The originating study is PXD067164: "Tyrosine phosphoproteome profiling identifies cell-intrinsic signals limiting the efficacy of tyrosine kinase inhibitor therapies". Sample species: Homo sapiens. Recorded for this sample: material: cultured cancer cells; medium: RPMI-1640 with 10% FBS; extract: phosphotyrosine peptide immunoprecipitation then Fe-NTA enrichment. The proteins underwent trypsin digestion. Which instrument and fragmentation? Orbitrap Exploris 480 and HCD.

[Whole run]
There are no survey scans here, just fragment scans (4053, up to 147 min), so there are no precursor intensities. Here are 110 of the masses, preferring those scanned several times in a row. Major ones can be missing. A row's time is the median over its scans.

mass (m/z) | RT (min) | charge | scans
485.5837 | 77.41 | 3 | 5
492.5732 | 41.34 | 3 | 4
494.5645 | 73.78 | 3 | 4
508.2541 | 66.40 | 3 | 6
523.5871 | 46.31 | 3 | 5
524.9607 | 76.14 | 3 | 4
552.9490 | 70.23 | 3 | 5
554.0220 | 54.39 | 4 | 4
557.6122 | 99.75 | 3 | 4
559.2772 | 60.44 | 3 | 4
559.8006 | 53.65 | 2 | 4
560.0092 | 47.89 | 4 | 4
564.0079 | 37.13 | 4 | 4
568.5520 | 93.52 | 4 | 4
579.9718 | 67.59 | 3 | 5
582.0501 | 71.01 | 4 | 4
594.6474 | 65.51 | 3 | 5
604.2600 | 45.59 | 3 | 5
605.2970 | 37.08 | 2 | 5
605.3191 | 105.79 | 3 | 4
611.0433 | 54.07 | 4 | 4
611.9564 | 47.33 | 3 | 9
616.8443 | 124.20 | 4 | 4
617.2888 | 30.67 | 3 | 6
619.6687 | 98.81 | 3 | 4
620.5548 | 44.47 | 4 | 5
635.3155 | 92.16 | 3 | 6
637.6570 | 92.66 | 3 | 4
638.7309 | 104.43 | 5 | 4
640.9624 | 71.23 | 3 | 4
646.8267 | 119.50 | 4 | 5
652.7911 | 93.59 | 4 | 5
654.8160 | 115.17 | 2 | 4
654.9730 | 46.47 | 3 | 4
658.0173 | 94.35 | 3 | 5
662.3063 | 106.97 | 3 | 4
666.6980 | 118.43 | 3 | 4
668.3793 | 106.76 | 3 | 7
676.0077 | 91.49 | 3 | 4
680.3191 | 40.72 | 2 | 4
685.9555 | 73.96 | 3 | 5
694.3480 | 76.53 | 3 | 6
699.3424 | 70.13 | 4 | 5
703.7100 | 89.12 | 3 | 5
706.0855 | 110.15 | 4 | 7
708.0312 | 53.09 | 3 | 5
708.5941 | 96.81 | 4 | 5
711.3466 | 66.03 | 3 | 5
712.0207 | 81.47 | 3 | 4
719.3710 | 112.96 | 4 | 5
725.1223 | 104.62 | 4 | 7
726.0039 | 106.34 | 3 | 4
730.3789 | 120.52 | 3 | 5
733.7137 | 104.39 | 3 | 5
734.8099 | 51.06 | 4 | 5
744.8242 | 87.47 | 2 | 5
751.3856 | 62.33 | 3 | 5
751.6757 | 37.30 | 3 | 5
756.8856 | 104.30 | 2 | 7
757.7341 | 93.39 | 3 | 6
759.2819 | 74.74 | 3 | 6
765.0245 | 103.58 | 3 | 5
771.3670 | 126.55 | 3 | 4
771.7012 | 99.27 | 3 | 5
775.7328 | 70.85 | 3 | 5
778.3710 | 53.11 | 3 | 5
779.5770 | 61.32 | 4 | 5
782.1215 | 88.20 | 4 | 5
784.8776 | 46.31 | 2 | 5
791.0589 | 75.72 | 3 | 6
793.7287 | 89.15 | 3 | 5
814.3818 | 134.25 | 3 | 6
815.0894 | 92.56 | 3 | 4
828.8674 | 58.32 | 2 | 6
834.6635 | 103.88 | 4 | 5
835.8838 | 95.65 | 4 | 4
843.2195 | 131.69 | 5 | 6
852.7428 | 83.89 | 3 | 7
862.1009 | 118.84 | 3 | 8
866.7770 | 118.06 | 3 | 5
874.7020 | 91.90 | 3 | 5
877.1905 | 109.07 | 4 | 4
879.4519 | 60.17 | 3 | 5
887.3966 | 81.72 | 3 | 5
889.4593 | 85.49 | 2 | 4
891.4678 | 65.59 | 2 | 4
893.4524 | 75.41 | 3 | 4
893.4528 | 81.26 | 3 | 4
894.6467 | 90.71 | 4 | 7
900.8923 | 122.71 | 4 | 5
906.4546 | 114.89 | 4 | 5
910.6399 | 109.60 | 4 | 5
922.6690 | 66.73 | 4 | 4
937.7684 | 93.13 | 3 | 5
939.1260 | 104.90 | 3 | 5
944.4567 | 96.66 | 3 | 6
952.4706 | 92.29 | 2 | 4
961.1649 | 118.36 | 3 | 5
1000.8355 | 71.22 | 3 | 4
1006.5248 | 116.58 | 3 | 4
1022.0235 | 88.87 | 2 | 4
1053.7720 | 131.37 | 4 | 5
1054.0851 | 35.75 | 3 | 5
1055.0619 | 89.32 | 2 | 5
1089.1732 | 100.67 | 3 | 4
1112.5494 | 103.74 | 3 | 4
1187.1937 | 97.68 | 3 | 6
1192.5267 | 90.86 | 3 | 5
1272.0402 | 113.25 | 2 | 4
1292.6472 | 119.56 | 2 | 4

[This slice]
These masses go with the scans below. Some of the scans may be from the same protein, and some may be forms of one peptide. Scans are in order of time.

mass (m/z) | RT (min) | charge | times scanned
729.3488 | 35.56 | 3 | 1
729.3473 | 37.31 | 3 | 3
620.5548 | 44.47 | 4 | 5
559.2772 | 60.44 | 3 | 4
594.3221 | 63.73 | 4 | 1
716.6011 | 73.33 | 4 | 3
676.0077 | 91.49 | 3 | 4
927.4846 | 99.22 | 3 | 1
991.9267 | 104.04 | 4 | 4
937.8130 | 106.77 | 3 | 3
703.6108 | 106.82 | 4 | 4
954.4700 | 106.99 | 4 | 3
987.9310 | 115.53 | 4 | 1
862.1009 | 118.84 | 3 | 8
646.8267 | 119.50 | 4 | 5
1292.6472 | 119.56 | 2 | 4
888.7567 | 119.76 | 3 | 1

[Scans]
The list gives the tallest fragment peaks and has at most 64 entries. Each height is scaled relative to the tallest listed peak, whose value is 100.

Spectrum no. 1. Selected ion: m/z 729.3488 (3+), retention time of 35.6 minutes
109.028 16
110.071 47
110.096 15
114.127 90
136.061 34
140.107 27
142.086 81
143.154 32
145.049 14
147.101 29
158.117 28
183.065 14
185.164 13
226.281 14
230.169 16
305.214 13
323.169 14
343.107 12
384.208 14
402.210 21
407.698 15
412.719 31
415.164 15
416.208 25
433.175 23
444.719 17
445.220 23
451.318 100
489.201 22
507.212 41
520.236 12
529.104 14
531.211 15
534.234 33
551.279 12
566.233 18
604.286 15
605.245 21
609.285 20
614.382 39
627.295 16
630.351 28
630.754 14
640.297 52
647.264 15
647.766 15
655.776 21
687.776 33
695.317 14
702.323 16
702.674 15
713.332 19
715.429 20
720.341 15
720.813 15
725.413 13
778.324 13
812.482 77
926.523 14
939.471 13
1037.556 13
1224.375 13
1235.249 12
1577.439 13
Plausible peptides: {"[TMTpro]-M[Oxidation]QNHGY[Phospho]ENPTYK[TMTpro]": 0.99}
From: Amyloid beta precursor like protein 2 (APLP2, Q06481)
Peak assignments: 110.071: imm. H, 305.214: whole tag, 407.698: b4-17^2, 416.208: b4^2, 444.719: b5^2, 451.318: y1, 566.233: b6^2, 614.382: y2, 630.351: b3-64, 630.754: b7^2, 687.776: b8^2, 715.429: y3, 812.482: y4, 926.523: y5, 1037.556: y6-18

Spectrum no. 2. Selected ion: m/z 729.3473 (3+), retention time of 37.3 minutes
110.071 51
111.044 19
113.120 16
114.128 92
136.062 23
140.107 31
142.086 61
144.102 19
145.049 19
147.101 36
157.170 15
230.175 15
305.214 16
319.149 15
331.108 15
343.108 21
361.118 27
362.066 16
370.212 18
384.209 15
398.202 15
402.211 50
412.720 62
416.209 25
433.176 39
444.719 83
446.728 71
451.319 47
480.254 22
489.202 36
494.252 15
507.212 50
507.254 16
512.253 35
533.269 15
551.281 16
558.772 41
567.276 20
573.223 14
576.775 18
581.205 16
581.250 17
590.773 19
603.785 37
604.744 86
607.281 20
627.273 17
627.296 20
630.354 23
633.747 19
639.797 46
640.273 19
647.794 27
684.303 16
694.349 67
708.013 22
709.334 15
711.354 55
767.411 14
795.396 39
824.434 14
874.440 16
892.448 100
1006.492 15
The same precursor as scan 1, but 2 min later. A modification may sit on another residue here, which would move the fragments between the two sites. Shared peaks include scan 1's b4^2, b5^2 and y1.
Plausible peptides: {"[TMTpro]-M[Oxidation]QNHGYENPTY[Phospho]K[TMTpro]": 0.99}
From: Amyloid beta precursor like protein 2 (APLP2, Q06481)
Peak assignments: 110.071: imm. H, 305.214: whole tag, 398.202: y3^2, 416.209: b4^2, 444.719: b5^2, 446.728: y4^2, 451.319: y1, 590.773: b7^2, 630.354: b3-64, 647.794: b8^2, 694.349: b3, 708.013: p-64^3, 767.411: b4-64, 795.396: y3, 824.434: b5-64, 874.440: y4-18, 892.448: y4, 1006.492: y5

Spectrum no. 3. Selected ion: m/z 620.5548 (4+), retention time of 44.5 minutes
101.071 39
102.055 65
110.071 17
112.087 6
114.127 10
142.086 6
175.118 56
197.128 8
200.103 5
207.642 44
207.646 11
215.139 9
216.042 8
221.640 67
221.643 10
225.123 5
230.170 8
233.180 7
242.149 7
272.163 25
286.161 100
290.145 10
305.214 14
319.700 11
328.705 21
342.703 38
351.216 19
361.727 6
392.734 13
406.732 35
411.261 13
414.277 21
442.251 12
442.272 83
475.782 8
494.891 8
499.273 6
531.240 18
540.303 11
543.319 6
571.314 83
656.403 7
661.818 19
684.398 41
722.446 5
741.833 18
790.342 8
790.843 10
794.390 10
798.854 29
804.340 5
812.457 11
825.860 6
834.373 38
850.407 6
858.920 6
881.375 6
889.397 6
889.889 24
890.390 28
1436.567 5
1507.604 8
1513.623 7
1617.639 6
Plausible peptides: {"[TMTpro]-HELQANC[Carbamidomethyl]Y[Phospho]EEVK[TMTpro]DR": 0.99}
From: Cofilin-1 (CFL1, P23528)
Peak assignments: 101.071: imm. Q, 102.055: imm. E, 110.071: imm. H, 112.087: imm. R-17, 175.118: y1, 200.103: int(QA), 216.042: imm. Y(ph), 221.640: b1^2, 242.149: int(LQ), 286.161: b2^2, 290.145: y2, 305.214: whole tag, 342.703: b3^2, 361.727: y3^2, 406.732: b4^2, 411.261: y4^2, 414.277: a1, 442.251: b5^2, 442.272: b1, 475.782: y5^2, 494.891: y8^3, 499.273: b6^2, 540.303: y6^2, 543.319: a2, 571.314: b2, 656.403: a3, 661.818: y7^2, 684.398: b3, 722.446: y3, 741.833: y8^2, 790.342: y9-17^2, 790.843: y9-17^2 13C, 798.854: y9^2, 812.457: b4, 825.860: y10-17^2, 834.373: y10^2, 889.397: y11-18^2, 889.889: y11-17^2, 890.390: y11-17^2 13C

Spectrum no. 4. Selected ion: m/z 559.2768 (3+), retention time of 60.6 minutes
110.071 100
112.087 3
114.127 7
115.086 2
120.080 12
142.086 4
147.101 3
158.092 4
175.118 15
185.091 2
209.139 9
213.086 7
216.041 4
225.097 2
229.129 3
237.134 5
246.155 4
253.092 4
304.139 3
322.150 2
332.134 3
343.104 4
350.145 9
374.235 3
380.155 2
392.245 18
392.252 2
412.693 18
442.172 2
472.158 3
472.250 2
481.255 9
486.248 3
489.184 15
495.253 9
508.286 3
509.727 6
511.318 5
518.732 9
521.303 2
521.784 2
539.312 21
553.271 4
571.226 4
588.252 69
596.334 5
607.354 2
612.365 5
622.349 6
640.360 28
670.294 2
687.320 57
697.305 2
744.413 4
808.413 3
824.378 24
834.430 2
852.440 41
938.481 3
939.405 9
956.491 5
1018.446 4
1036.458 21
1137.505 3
Plausible peptides: {"[TMTpro]-SFTPDHVVY[Phospho]AR": 0.99}
From: Caveolae-associated protein 1 (CAVIN1, Q6NZI2)
Peak assignments: 110.071: imm. H, 112.087: imm. R-17, 120.080: imm. F, 158.092: y1-17, 175.118: y1, 185.091: int(PD-28), 209.139: int(HV-28), 213.086: int(PD), 216.041: imm. Y(ph), 225.097: int(DH-28), 229.129: y2-17, 237.134: int(HV), 246.155: y2, 253.092: int(DH), 343.104: int(VY[Phospho]), 350.145: int(PDH), 392.245: b1, 412.693: y6^2, 442.172: int(VVY[Phospho]), 472.158: y3-17, 486.248: b6-18^2, 489.184: y3, 495.253: b6^2, 509.727: y8-18^2, 511.318: a2, 518.732: y8^2, 521.303: b2-18, 539.312: b2, 553.271: p-18^3, 571.226: y4-17, 588.252: y4, 612.365: a3, 622.349: b3-18, 640.360: b3, 670.294: y5-17, 687.320: y5, 824.378: y6, 834.430: b5-18, 852.440: b5, 939.405: y7, 1018.446: y8-18, 1036.458: y8, 1137.505: y9

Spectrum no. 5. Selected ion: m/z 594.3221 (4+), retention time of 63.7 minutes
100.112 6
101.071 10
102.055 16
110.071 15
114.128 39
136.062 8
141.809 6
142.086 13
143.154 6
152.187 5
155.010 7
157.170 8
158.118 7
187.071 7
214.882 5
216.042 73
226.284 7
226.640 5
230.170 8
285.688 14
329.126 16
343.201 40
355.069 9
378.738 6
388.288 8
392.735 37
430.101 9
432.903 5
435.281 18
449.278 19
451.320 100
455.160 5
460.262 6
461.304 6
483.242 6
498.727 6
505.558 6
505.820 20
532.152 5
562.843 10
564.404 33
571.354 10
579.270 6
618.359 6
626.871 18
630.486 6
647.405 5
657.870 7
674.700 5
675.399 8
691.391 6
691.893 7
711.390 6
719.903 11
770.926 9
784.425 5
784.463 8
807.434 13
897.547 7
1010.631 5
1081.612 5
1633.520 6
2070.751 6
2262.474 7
Plausible peptides: {"[TMTpro]-GLATHILVGSVTC[Carbamidomethyl]ET[Phospho]K[TMTpro]": 0.50, "[TMTpro]-GLATHILVGSVT[Phospho]C[Carbamidomethyl]ETK[TMTpro]": 0.20, "[TMTpro]-GLATHILVGS[Phospho]VTC[Carbamidomethyl]ETK[TMTpro]": 0.15}
The site of the modification is ambiguous.
From: Rho family-interacting cell polarization regulator 2 (RIPOR2, Q9Y4F9)
Peak assignments for the first candidate: 102.055: imm. E, 110.071: imm. H, 392.735: b5^2, 449.278: b6^2, 451.320: y1, 505.820: b7^2, 647.405: b4, 784.463: b5, 897.547: b6, 1010.631: b7

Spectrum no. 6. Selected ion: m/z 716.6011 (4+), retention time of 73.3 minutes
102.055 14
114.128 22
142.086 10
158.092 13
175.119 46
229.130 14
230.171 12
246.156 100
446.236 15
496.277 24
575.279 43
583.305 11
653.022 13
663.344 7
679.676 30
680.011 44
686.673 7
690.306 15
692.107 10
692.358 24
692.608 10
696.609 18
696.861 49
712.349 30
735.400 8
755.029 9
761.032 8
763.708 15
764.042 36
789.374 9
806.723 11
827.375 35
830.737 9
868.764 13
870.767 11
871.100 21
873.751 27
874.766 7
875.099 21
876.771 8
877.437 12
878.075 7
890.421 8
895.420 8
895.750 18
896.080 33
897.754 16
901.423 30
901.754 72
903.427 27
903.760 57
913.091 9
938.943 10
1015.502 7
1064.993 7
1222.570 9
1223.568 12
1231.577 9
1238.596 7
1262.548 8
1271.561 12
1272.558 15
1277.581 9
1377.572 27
Plausible peptides: {"[TMTpro]-YDEDAK[TMTpro]RPY[Phospho]FTVDEAEAR": 0.99}
From: Nectin-1 (NECTIN1, Q15223)
Peak assignments: 102.055: imm. E, 158.092: y1-17, 175.119: y1, 229.130: y2-17, 246.156: y2, 446.236: y4, 496.277: b7^3, 575.279: y5, 583.305: b2, 679.676: y14^3, 680.011: y14^3 13C, 690.306: y6, 692.107: p-98^4, 692.358: p-98^4 13C, 692.608: p-98^4 13C2, 712.349: b3, 735.400: b7-17^2, 761.032: y16^3, 763.708: b13^3, 764.042: b13^3 13C, 789.374: y7, 806.723: b14^3, 827.375: b4, 890.421: y8, 1377.572: y11

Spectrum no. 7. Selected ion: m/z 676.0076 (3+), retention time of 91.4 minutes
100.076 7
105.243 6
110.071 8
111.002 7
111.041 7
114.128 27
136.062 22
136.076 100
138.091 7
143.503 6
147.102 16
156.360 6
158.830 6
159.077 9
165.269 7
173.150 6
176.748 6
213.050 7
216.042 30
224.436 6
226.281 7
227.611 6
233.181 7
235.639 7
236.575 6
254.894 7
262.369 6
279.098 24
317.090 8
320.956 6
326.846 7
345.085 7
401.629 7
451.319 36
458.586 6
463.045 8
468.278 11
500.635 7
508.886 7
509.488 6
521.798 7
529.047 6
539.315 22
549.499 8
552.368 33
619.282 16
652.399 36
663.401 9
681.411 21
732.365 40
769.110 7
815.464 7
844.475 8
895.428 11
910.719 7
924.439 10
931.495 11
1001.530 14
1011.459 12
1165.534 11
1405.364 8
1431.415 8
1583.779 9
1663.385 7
Plausible peptides: {"[TMTpro]-YALYDATY[Phospho]ETK[TMTpro]": 0.90, "[TMTpro]-YALYDAT[Phospho]YETK[TMTpro]": 0.05}
The site of the modification is ambiguous.
From: Cofilin-1 (CFL1, P23528) (or a close relative)
Peak assignments for the first candidate: 136.076: imm. Y, 216.042: imm. Y(ph), 451.319: y1, 468.278: b1, 539.315: b2, 552.368: y2, 652.399: b3, 663.401: y3-18, 681.411: y3, 815.464: b4, 924.439: y4, 1001.530: b6

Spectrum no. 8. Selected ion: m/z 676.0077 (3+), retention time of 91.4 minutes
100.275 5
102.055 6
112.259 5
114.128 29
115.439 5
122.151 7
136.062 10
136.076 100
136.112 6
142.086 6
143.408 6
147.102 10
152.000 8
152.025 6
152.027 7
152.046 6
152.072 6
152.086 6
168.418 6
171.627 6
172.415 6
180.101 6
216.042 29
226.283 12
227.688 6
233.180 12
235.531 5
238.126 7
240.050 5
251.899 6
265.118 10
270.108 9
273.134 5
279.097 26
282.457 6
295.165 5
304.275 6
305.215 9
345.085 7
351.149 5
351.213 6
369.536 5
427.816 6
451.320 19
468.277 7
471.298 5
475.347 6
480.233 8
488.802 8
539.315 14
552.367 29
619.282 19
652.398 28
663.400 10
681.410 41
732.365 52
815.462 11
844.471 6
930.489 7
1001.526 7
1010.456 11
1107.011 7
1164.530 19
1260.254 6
Plausible peptides: {"[TMTpro]-YALYDATY[Phospho]ETK[TMTpro]": 0.40, "[TMTpro]-YALYDAT[Phospho]YETK[TMTpro]": 0.30, "[TMTpro]-YALY[Phospho]DATYETK[TMTpro]": 0.30}
The site of the modification is ambiguous.
From: Cofilin-1 (CFL1, P23528) (or a close relative)
Peak assignments for the first candidate: 102.055: imm. E, 136.076: imm. Y, 216.042: imm. Y(ph), 305.215: whole tag, 451.320: y1, 468.277: b1, 539.315: b2, 552.367: y2, 652.398: b3, 663.400: y3-18, 681.410: y3, 815.462: b4, 930.489: b5, 1001.526: b6

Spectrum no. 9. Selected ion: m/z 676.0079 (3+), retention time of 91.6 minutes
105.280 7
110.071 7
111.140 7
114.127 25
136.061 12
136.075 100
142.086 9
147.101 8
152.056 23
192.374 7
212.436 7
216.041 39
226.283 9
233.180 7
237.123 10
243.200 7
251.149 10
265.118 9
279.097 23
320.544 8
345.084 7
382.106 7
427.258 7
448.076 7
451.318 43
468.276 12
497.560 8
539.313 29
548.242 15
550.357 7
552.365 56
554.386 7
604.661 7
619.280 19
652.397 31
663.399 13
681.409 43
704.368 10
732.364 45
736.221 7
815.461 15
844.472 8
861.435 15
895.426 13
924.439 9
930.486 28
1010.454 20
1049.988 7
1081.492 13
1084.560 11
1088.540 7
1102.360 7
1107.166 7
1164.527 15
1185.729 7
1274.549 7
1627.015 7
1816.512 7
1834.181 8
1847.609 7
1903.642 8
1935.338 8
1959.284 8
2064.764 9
The same precursor as scan 7 and at about the same time. A modification may sit on another residue here, which would move the fragments between the two sites. Shared peaks include that scan's y1, y2 and y3.
Plausible peptides: {"[TMTpro]-Y[Phospho]ALYDATYETK[TMTpro]": 0.95}
From: Cofilin-1 (CFL1, P23528) (or a close relative)
Peak assignments: 136.075: imm. Y, 216.041: imm. Y(ph), 237.123: int(TY-28), 265.118: int(TY), 279.097: int(YD), 451.318: y1, 548.242: b1, 552.365: y2, 619.280: b2, 663.399: y3-18, 681.409: y3, 704.368: y9^2, 732.364: b3, 844.472: y4, 895.426: b4, 1010.454: b5, 1081.492: b6, 1164.527: b7-18

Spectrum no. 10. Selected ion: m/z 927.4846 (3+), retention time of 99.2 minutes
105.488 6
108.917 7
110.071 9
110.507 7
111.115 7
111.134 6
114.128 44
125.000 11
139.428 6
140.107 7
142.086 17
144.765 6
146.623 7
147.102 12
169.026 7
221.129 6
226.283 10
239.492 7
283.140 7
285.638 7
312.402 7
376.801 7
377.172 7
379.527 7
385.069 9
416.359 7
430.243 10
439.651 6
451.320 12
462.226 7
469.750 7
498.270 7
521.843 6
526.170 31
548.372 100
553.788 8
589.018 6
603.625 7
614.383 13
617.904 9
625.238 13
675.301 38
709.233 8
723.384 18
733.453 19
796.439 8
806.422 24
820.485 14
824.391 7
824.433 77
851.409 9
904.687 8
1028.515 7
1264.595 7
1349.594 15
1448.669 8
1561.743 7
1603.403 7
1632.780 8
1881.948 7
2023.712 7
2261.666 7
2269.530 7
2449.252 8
Plausible peptides: {"[TMTpro]-ESTTTPGQY[Phospho]VLTGLQSGQPK[TMTpro]": 0.90}
From: SHC-transforming protein 1 (SHC1, P29353)
Peak assignments: 283.140: int(PGQ), 451.320: y1, 526.170: int(PGQY[Phospho]), 548.372: y2, 625.238: int(PGQY[Phospho]V), 723.384: b4, 733.453: y4, 796.439: a5, 806.422: b5-18, 820.485: y5, 824.433: b5, 1349.594: b9, 1448.669: b10, 1561.743: b11

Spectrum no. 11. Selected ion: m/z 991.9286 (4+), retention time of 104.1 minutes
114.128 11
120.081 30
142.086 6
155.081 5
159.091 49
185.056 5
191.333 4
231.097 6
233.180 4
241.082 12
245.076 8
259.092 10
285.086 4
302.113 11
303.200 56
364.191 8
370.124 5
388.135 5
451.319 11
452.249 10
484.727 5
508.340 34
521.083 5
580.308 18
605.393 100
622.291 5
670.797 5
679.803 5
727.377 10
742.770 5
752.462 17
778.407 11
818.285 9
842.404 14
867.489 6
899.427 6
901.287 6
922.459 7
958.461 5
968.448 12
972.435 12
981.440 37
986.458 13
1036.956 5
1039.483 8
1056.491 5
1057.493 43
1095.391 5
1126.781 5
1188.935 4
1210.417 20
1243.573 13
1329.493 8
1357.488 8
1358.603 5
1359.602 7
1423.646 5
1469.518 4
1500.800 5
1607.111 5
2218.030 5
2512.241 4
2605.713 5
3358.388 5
Plausible peptides: {"[TMTpro]-M[Oxidation]AGFDGSAWDEEEEEPPDHQY[Phospho]YNDFPGK[TMTpro]": 0.55, "[TMTpro]-M[Oxidation]AGFDGSAWDEEEEEPPDHQYY[Phospho]NDFPGK[TMTpro]": 0.40}
The site of the modification is ambiguous.
From: SHC-transforming protein 1 (SHC1, P29353)
Peak assignments for the first candidate: 120.081: imm. F, 155.081: int(PG), 159.091: imm. W, 231.097: int(EE-28), 241.082: int(EE-18), 245.076: int(DE), 259.092: int(EE), 302.113: int(WD), 303.200: y3^2, 370.124: int(EEE-18), 388.135: int(EEE), 451.319: y1, 452.249: b1, 508.340: y2, 580.308: b3, 605.393: y3, 727.377: b4, 752.462: y4, 778.407: b5-64, 818.285: int(PPDHQY[Phospho]), 842.404: b5, 867.489: y5, 899.427: b6, 922.459: b7-64, 958.461: a7, 968.448: b7-18, 972.435: y13-18^2, 981.440: y13^2, 986.458: b7, 1036.956: y14-18^2, 1039.483: b8-18, 1057.493: b8, 1243.573: b9, 1358.603: b10, 1359.602: b10 13C, 1423.646: b11-64, 1607.111: b24^2

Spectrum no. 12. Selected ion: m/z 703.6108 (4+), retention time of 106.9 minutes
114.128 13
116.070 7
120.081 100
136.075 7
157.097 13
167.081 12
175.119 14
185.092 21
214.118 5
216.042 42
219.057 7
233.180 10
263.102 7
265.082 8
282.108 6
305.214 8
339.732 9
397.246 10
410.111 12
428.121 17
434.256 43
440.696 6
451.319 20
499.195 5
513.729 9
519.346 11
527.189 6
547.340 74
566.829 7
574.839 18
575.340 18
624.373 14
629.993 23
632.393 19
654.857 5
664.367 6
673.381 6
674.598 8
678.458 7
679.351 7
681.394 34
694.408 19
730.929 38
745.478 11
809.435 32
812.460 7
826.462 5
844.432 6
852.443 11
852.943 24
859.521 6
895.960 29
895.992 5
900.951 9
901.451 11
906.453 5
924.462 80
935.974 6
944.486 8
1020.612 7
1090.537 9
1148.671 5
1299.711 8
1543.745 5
Plausible peptides: {"[TMTpro]-ELFDDPSY[Phospho]VNVQNLDK[TMTpro]AR": 0.95}
From: SHC-transforming protein 1 (SHC1, P29353)
Peak assignments: 120.081: imm. F, 136.075: imm. Y, 157.097: int(PS-28), 167.081: int(PS-18), 175.119: y1, 185.092: int(PS), 214.118: int(VN), 216.042: imm. Y(ph), 263.102: int(FD), 305.214: whole tag, 339.732: y3^2, 397.246: y4^2, 410.111: int(PSY[Phospho]-18), 428.121: int(PSY[Phospho]), 434.256: b1, 519.346: a2, 527.189: int(PSY[Phospho]V), 547.340: b2, 574.839: y7^2, 575.340: y7^2 13C, 624.373: y8^2, 629.993: y13^3, 678.458: y3, 681.394: y9^2, 694.408: b3, 730.929: y10^2, 809.435: b4, 852.443: y11^2, 895.960: y12^2, 906.453: b5-18, 924.462: b5, 935.974: y13-17^2, 944.486: y13^2, 1020.612: y6, 1090.537: b7-18, 1148.671: y7

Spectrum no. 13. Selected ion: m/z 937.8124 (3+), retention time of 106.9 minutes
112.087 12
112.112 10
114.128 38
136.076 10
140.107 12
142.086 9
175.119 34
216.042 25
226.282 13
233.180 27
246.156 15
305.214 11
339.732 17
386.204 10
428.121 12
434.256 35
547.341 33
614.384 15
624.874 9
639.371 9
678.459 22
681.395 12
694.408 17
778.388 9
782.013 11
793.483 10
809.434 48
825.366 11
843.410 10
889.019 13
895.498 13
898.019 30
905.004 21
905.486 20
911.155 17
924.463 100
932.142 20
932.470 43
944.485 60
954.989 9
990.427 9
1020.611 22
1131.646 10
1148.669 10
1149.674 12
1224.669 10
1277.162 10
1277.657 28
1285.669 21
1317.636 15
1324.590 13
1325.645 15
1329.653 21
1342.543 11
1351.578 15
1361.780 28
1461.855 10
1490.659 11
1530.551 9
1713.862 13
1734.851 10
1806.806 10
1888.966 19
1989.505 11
The same neutral mass as scan 12, in a different charge state and at about the same time. Recurring here: that scan's b5, y1, y3, y3^2, y6, y7, y9^2 and y13^2.
Plausible peptides: {"[TMTpro]-ELFDDPSY[Phospho]VNVQNLDK[TMTpro]AR": 0.75, "[TMTpro]-ELFDDPS[Phospho]YVNVQNLDK[TMTpro]AR": 0.25}
The site of the modification is ambiguous.
From: SHC-transforming protein 1 (SHC1, P29353)
Peak assignments for the first candidate: 112.087: imm. R-17, 136.076: imm. Y, 175.119: y1, 216.042: imm. Y(ph), 246.156: y2, 305.214: whole tag, 339.732: y3^2, 428.121: int(PSY[Phospho]), 434.256: b1, 547.341: b2, 678.459: y3, 681.395: y9^2, 694.408: b3, 793.483: y4, 809.434: b4, 924.463: b5, 932.142: p-17^3, 932.470: p-17^3 13C, 944.485: y13^2, 1020.611: y6, 1131.646: y7-17, 1148.669: y7, 1149.674: y7 13C, 1351.578: b8, 1361.780: y9

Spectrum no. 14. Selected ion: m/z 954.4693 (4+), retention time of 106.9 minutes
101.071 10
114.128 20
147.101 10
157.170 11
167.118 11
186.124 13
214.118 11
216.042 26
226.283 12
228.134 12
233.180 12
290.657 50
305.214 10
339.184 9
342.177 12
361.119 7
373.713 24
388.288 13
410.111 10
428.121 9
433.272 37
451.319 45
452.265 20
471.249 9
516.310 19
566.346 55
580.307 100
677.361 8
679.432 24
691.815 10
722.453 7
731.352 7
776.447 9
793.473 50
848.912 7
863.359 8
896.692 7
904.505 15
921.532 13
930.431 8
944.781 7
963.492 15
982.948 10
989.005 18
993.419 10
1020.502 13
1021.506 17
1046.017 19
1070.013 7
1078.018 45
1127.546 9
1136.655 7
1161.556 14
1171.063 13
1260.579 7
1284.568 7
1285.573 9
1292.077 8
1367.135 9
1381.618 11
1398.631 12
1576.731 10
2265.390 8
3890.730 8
Plausible peptides: {"[TMTpro]-QM[Oxidation]PPPPPC[Carbamidomethyl]PGRELFDDPSY[Phospho]VNVQNLDK[TMTpro]": 0.80, "[TMTpro]-QM[Oxidation]PPPPPC[Carbamidomethyl]PGRELFDDPS[Phospho]YVNVQNLDK[TMTpro]": 0.10}
The site of the modification is ambiguous.
From: SHC-transforming protein 1 (SHC1, P29353)
Peak assignments for the first candidate: 101.071: imm. Q, 186.124: int(VN-28), 214.118: int(VN), 216.042: imm. Y(ph), 228.134: int(VQ), 305.214: whole tag, 342.177: int(NVQ), 410.111: int(PSY[Phospho]-18), 428.121: int(PSY[Phospho]), 433.272: b1, 451.319: y1, 452.265: y5-18^2, 516.310: b2-64, 566.346: y2, 580.307: b2, 677.361: b3, 679.432: y3, 776.447: y4-17, 793.473: y4, 904.505: y5-17, 921.532: y5, 1020.502: b15^2, 1078.018: b16^2, 1367.135: y20-17^2

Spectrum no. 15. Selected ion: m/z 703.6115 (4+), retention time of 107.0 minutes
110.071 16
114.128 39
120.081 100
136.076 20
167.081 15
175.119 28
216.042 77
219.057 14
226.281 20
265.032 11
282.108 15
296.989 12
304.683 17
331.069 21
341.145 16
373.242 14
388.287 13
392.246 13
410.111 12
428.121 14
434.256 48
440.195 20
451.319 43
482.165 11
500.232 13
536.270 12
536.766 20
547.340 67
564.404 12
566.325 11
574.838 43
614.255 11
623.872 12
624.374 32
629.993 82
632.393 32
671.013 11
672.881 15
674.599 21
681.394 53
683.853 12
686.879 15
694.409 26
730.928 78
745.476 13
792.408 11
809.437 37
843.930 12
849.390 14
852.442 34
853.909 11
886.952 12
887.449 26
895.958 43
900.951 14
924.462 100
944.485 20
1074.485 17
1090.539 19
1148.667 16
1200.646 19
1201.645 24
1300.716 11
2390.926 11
The same precursor as scan 12 and at about the same time. Recurring here: scan 12's y7^2, y8^2, y9^2, y10^2, y11^2, y12^2, y13^2 and y13^3.
Plausible peptides: {"[TMTpro]-ELFDDPSY[Phospho]VNVQNLDK[TMTpro]AR": 0.99}
From: SHC-transforming protein 1 (SHC1, P29353)
Peak assignments: 120.081: imm. F, 136.076: imm. Y, 175.119: y1, 216.042: imm. Y(ph), 331.069: int(SY[Phospho]), 410.111: int(PSY[Phospho]-18), 428.121: int(PSY[Phospho]), 434.256: b1, 547.340: b2, 566.325: y7-17^2, 574.838: y7^2, 624.374: y8^2, 629.993: y13^3, 672.881: y9-17^2, 681.394: y9^2, 694.409: b3, 730.928: y10^2, 809.437: b4, 843.930: y11-17^2, 852.442: y11^2, 886.952: y12-18^2, 887.449: y12-17^2, 895.958: y12^2, 924.462: b5, 944.485: y13^2, 1090.539: b7-18, 1148.667: y7

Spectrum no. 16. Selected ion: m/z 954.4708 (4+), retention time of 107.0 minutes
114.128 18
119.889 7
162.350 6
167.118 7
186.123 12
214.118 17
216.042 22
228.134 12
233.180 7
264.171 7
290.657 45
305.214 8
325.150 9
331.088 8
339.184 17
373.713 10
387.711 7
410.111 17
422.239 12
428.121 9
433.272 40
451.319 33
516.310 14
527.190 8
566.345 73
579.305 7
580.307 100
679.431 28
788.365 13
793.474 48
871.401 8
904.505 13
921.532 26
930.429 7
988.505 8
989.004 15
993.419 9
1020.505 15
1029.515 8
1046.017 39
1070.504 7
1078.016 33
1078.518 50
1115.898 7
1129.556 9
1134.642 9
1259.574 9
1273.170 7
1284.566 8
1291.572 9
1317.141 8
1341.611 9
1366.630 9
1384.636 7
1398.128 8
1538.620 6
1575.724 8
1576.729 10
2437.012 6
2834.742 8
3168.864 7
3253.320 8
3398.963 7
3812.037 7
Plausible peptides: {"[TMTpro]-QM[Oxidation]PPPPPC[Carbamidomethyl]PGRELFDDPSY[Phospho]VNVQNLDK[TMTpro]": 0.90}
From: SHC-transforming protein 1 (SHC1, P29353)
Peak assignments: 186.123: int(VN-28), 214.118: int(VN), 216.042: imm. Y(ph), 228.134: int(VQ), 305.214: whole tag, 410.111: int(PSY[Phospho]-18), 428.121: int(PSY[Phospho]), 433.272: b1, 451.319: y1, 516.310: b2-64, 527.190: int(PSY[Phospho]V), 566.345: y2, 580.307: b2, 679.431: y3, 793.474: y4, 904.505: y5-17, 921.532: y5, 1020.505: b15^2, 1078.016: b16^2, 1078.518: b16^2 13C, 1134.642: y7, 1291.572: b19^2, 1366.630: y20-18^2, 1398.128: b21^2

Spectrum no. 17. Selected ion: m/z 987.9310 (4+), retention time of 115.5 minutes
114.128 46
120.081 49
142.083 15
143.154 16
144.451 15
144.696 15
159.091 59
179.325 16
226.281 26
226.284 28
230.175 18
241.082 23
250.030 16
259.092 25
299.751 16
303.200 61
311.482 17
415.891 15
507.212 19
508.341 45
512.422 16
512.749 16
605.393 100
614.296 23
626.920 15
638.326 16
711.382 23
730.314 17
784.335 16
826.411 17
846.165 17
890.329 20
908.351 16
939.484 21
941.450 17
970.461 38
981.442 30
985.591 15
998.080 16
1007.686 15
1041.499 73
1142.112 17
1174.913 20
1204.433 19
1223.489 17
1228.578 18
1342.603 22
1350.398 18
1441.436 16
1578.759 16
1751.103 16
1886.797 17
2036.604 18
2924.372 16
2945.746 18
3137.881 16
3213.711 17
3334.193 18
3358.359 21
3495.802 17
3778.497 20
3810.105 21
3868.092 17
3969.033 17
Plausible peptides: {"[TMTpro]-MAGFDGSAWDEEEEEPPDHQYY[Phospho]NDFPGK[TMTpro]": 0.50, "[TMTpro]-MAGFDGSAWDEEEEEPPDHQY[Phospho]YNDFPGK[TMTpro]": 0.35}
The site of the modification is ambiguous.
From: SHC-transforming protein 1 (SHC1, P29353)
Peak assignments for the first candidate: 120.081: imm. F, 159.091: imm. W, 303.200: y3^2, 508.341: y2, 605.393: y3, 711.382: b4, 826.411: b5, 970.461: b7, 981.442: y13^2, 1041.499: b8, 1342.603: b10

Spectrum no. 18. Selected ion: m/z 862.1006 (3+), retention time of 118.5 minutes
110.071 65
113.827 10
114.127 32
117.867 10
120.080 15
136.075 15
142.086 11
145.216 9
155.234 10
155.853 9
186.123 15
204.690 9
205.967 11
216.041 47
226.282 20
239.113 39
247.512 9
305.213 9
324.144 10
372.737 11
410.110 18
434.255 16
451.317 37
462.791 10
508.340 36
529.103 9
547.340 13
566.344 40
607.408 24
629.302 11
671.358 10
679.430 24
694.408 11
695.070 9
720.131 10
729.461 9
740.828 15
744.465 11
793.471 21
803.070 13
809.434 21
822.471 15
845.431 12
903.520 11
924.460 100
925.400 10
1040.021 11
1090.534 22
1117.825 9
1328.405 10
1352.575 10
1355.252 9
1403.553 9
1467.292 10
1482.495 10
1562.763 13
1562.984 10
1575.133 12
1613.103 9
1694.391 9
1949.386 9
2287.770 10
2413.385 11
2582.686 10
Relative to scan 12, the neutral mass is about 227.13 Da lighter. Recurring here: scan 12's b1, b2, b3, b4 and b5. Shifted by that mass: scan 12's y3 to 451.317 (y1 here), y6 to 793.471 (y4 here).
Plausible peptides: {"[TMTpro]-ELFDDPSY[Phospho]VNVQNLDK[TMTpro]": 0.80, "[TMTpro]-ELFDDPS[Phospho]YVNVQNLDK[TMTpro]": 0.15}
The site of the modification is ambiguous.
From: SHC-transforming protein 1 (SHC1, P29353)
Peak assignments for the first candidate: 120.080: imm. F, 136.075: imm. Y, 216.041: imm. Y(ph), 305.213: whole tag, 434.255: b1, 451.317: y1, 547.340: b2, 566.344: y2, 679.430: y3, 694.408: b3, 793.471: y4, 809.434: b4, 903.520: y5-18, 924.460: b5, 1090.534: b7-18

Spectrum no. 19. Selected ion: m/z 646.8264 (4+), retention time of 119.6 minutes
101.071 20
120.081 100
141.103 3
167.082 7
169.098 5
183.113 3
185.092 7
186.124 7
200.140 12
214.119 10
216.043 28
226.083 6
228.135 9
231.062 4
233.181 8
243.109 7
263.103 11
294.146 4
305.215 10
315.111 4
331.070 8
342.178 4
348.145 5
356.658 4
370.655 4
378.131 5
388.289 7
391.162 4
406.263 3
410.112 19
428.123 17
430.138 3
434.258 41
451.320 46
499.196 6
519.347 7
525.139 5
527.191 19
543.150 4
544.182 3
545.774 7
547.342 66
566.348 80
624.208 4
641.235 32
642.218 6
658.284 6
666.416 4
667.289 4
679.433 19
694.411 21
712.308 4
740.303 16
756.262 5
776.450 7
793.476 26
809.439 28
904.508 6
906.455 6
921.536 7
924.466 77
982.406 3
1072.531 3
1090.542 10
Against scan 12, this peptide measures about 227.14 Da lighter. The peaks in common include scan 12's b1, b2, b3, b4 and b5. Moved by the same mass: that scan's y3 to 451.320 (y1 here), y6 to 793.476 (y4 here), y7 to 921.536 (y5 here).
Plausible peptides: {"[TMTpro]-ELFDDPS[Phospho]YVNVQNLDK[TMTpro]": 0.70, "[TMTpro]-ELFDDPSY[Phospho]VNVQNLDK[TMTpro]": 0.30}
The site of the modification is ambiguous.
From: SHC-transforming protein 1 (SHC1, P29353)
Peak assignments for the first candidate: 101.071: imm. Q, 120.081: imm. F, 186.124: int(VN-28), 200.140: int(VQ-28), 214.119: int(VN), 228.135: int(VQ), 231.062: int(DD), 243.109: int(QN), 263.103: int(FD), 305.215: whole tag, 331.070: int(S[Phospho]Y), 342.178: int(NVQ), 378.131: int(FDD), 406.263: a1, 410.112: int(PS[Phospho]Y-18), 428.123: int(PS[Phospho]Y), 430.138: int(S[Phospho]YV), 434.258: b1, 451.320: y1, 519.347: a2, 527.191: int(PS[Phospho]YV), 543.150: int(DPS[Phospho]Y), 544.182: int(S[Phospho]YVN), 547.342: b2, 566.348: y2, 641.235: int(PS[Phospho]YVN), 666.416: a3, 679.433: y3, 694.411: b3, 740.303: int(PS[Phospho]YVNV), 776.450: y4-17, 793.476: y4, 809.439: b4, 904.508: y5-17, 906.455: b5-18, 921.536: y5, 924.466: b5, 1090.542: b7-98

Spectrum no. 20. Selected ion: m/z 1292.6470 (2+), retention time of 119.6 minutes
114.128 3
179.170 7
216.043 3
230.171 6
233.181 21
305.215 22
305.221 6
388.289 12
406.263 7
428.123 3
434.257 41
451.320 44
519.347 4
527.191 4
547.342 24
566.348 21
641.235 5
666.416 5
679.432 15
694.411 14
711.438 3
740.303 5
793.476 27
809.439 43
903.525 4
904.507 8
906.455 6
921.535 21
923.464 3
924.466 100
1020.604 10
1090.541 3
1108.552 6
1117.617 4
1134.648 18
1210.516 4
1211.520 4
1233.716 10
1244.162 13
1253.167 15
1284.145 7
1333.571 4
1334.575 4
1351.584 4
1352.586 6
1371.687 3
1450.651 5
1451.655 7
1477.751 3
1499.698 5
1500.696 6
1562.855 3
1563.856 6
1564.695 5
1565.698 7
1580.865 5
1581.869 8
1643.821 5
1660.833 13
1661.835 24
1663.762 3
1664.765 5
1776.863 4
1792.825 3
Compared with scan 12, this peptide measures about 227.13 Da lighter. Shared peaks include scan 12's b1, b2, b3, b4 and b5. Moved by the same mass: scan 12's y3 to 451.320 (y1 here), y6 to 793.476 (y4 here), y7 to 921.535 (y5 here).
Plausible peptides: {"[TMTpro]-ELFDDPSY[Phospho]VNVQNLDK[TMTpro]": 0.99}
From: SHC-transforming protein 1 (SHC1, P29353)
Peak assignments: 216.043: imm. Y(ph), 305.215: whole tag, 406.263: a1, 428.123: int(PSY[Phospho]), 434.257: b1, 451.320: y1, 519.347: a2, 527.191: int(PSY[Phospho]V), 547.342: b2, 566.348: y2, 641.235: int(PSY[Phospho]VN), 666.416: a3, 679.432: y3, 694.411: b3, 740.303: int(PSY[Phospho]VNV), 793.476: y4, 809.439: b4, 903.525: y5-18, 904.507: y5-17, 906.455: b5-18, 921.535: y5, 924.466: b5, 1020.604: y6, 1090.541: b7-18, 1108.552: b7, 1117.617: y7-17, 1134.648: y7, 1233.716: y8, 1284.145: p-17^2, 1333.571: b8-18, 1334.575: b8-18 13C, 1351.584: b8, 1352.586: b8 13C, 1450.651: b9, 1451.655: b9 13C, 1564.695: b10, 1565.698: b10 13C, 1660.833: y11, 1661.835: y11 13C, 1663.762: b11, 1664.765: b11 13C

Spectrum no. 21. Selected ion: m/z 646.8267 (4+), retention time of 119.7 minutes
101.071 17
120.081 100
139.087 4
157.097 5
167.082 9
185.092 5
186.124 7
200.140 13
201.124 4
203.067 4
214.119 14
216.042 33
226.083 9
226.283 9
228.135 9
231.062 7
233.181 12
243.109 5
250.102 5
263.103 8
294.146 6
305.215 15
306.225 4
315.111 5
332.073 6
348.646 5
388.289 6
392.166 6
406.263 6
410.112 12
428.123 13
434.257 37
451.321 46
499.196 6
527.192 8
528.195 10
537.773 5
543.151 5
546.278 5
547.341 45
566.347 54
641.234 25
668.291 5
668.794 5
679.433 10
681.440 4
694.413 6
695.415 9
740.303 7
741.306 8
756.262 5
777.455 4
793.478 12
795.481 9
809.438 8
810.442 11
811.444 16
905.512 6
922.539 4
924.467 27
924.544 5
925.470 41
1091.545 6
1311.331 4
Same neutral mass as scan 20, at another charge and at about the same time. Recurring here: scan 20's b2, b3, b4, b5, y1, y2, y3 and y4.
Plausible peptides: {"[TMTpro]-ELFDDPSY[Phospho]VNVQNLDK[TMTpro]": 0.85, "[TMTpro]-ELFDDPS[Phospho]YVNVQNLDK[TMTpro]": 0.15}
The site of the modification is ambiguous.
From: SHC-transforming protein 1 (SHC1, P29353)
Peak assignments for the first candidate: 101.071: imm. Q, 120.081: imm. F, 157.097: int(PS-28), 167.082: int(PS-18), 185.092: int(PS), 186.124: int(VN-28), 200.140: int(VQ-28), 203.067: int(DD-28), 214.119: int(VN), 216.042: imm. Y(ph), 228.135: int(VQ), 231.062: int(DD), 243.109: int(QN), 263.103: int(FD), 305.215: whole tag, 406.263: a1, 410.112: int(PSY[Phospho]-18), 428.123: int(PSY[Phospho]), 434.257: b1, 451.321: y1, 527.192: int(PSY[Phospho]V), 543.151: int(DPSY[Phospho]), 547.341: b2, 566.347: y2, 641.234: int(PSY[Phospho]VN), 679.433: y3, 694.413: b3, 740.303: int(PSY[Phospho]VNV), 793.478: y4, 809.438: b4, 924.467: b5

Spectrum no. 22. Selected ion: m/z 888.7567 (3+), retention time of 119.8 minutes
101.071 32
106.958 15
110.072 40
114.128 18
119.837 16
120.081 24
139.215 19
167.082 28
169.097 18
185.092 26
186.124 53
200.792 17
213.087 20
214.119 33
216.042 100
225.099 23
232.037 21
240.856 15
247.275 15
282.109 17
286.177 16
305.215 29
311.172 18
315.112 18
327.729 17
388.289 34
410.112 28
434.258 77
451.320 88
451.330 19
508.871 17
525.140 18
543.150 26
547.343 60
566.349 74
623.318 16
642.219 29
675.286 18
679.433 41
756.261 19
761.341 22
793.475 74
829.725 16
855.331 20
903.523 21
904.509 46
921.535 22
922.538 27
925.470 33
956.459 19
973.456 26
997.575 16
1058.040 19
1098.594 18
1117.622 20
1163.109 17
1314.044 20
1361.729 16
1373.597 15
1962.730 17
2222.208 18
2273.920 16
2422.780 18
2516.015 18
Relative to scan 20, this peptide measures about 79.97 Da heavier. The peaks in common include that scan's b1, b2, y1, y2, y3, y4 and y5.
Plausible peptides: {"[TMTpro]-ELFDDPS[Phospho]Y[Phospho]VNVQNLDK[TMTpro]": 0.90}
From: SHC-transforming protein 1 (SHC1, P29353)
Peak assignments: 101.071: imm. Q, 120.081: imm. F, 216.042: imm. Y(ph), 305.215: whole tag, 434.258: b1, 451.320: y1, 547.343: b2, 566.349: y2, 679.433: y3, 793.475: y4, 903.523: y5-18, 904.509: y5-17, 921.535: y5, 1117.622: y7-17

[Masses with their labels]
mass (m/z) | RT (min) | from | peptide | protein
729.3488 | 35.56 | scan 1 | [TMTpro]-M[Oxidation]QNHGY[Phospho]ENPTYK[TMTpro] | APLP2
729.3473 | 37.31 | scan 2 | [TMTpro]-M[Oxidation]QNHGYENPTY[Phospho]K[TMTpro] | APLP2
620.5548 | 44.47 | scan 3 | [TMTpro]-HELQANC[Carbamidomethyl]Y[Phospho]EEVK[TMTpro]DR | CFL1
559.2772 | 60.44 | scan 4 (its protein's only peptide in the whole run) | [TMTpro]-SFTPDHVVY[Phospho]AR | CAVIN1 (rests on one peptide)
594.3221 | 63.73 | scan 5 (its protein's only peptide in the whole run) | [TMTpro]-GLATHILVGSVTC[Carbamidomethyl]ET[Phospho]K[TMTpro] (site uncertain) | RIPOR2 (rests on one peptide)
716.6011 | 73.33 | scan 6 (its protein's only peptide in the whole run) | [TMTpro]-YDEDAK[TMTpro]RPY[Phospho]FTVDEAEAR | NECTIN1 (rests on one peptide)
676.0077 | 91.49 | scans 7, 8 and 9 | [TMTpro]-Y[Phospho]ALYDATYETK[TMTpro] | CFL1 (or a close relative)
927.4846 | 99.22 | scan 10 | [TMTpro]-ESTTTPGQY[Phospho]VLTGLQSGQPK[TMTpro] | SHC1
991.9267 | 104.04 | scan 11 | [TMTpro]-M[Oxidation]AGFDGSAWDEEEEEPPDHQY[Phospho]YNDFPGK[TMTpro] (site uncertain) | SHC1
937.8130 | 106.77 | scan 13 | [TMTpro]-ELFDDPSY[Phospho]VNVQNLDK[TMTpro]AR (site uncertain) | SHC1
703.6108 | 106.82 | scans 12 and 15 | [TMTpro]-ELFDDPSY[Phospho]VNVQNLDK[TMTpro]AR | SHC1
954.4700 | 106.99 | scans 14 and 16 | [TMTpro]-QM[Oxidation]PPPPPC[Carbamidomethyl]PGRELFDDPSY[Phospho]VNVQNLDK[TMTpro] | SHC1
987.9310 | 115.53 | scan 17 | [TMTpro]-MAGFDGSAWDEEEEEPPDHQYY[Phospho]NDFPGK[TMTpro] (site uncertain) | SHC1
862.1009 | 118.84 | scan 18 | [TMTpro]-ELFDDPSY[Phospho]VNVQNLDK[TMTpro] (site uncertain) | SHC1
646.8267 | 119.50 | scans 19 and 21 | [TMTpro]-ELFDDPSY[Phospho]VNVQNLDK[TMTpro] (site uncertain) | SHC1
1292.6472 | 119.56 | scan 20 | [TMTpro]-ELFDDPSY[Phospho]VNVQNLDK[TMTpro] | SHC1
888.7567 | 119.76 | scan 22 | [TMTpro]-ELFDDPS[Phospho]Y[Phospho]VNVQNLDK[TMTpro] | SHC1

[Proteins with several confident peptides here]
- Scans 3, 7, 8 and 9: 2 peptides of Cofilin-1 (CFL1, P23528). These scans cover residues 82-92 and 133-146 of its 166 residues. 1 of the peptides could also come from a close relative.
- Scans 10, 11, 12, 13, 14, 15, 16, 17, 18, 19, 20, 21 and 22: 5 peptides of SHC-transforming protein 1 (SHC1, P29353). These scans cover residues 329-356, 409-437 and 512-531 of its 583 residues.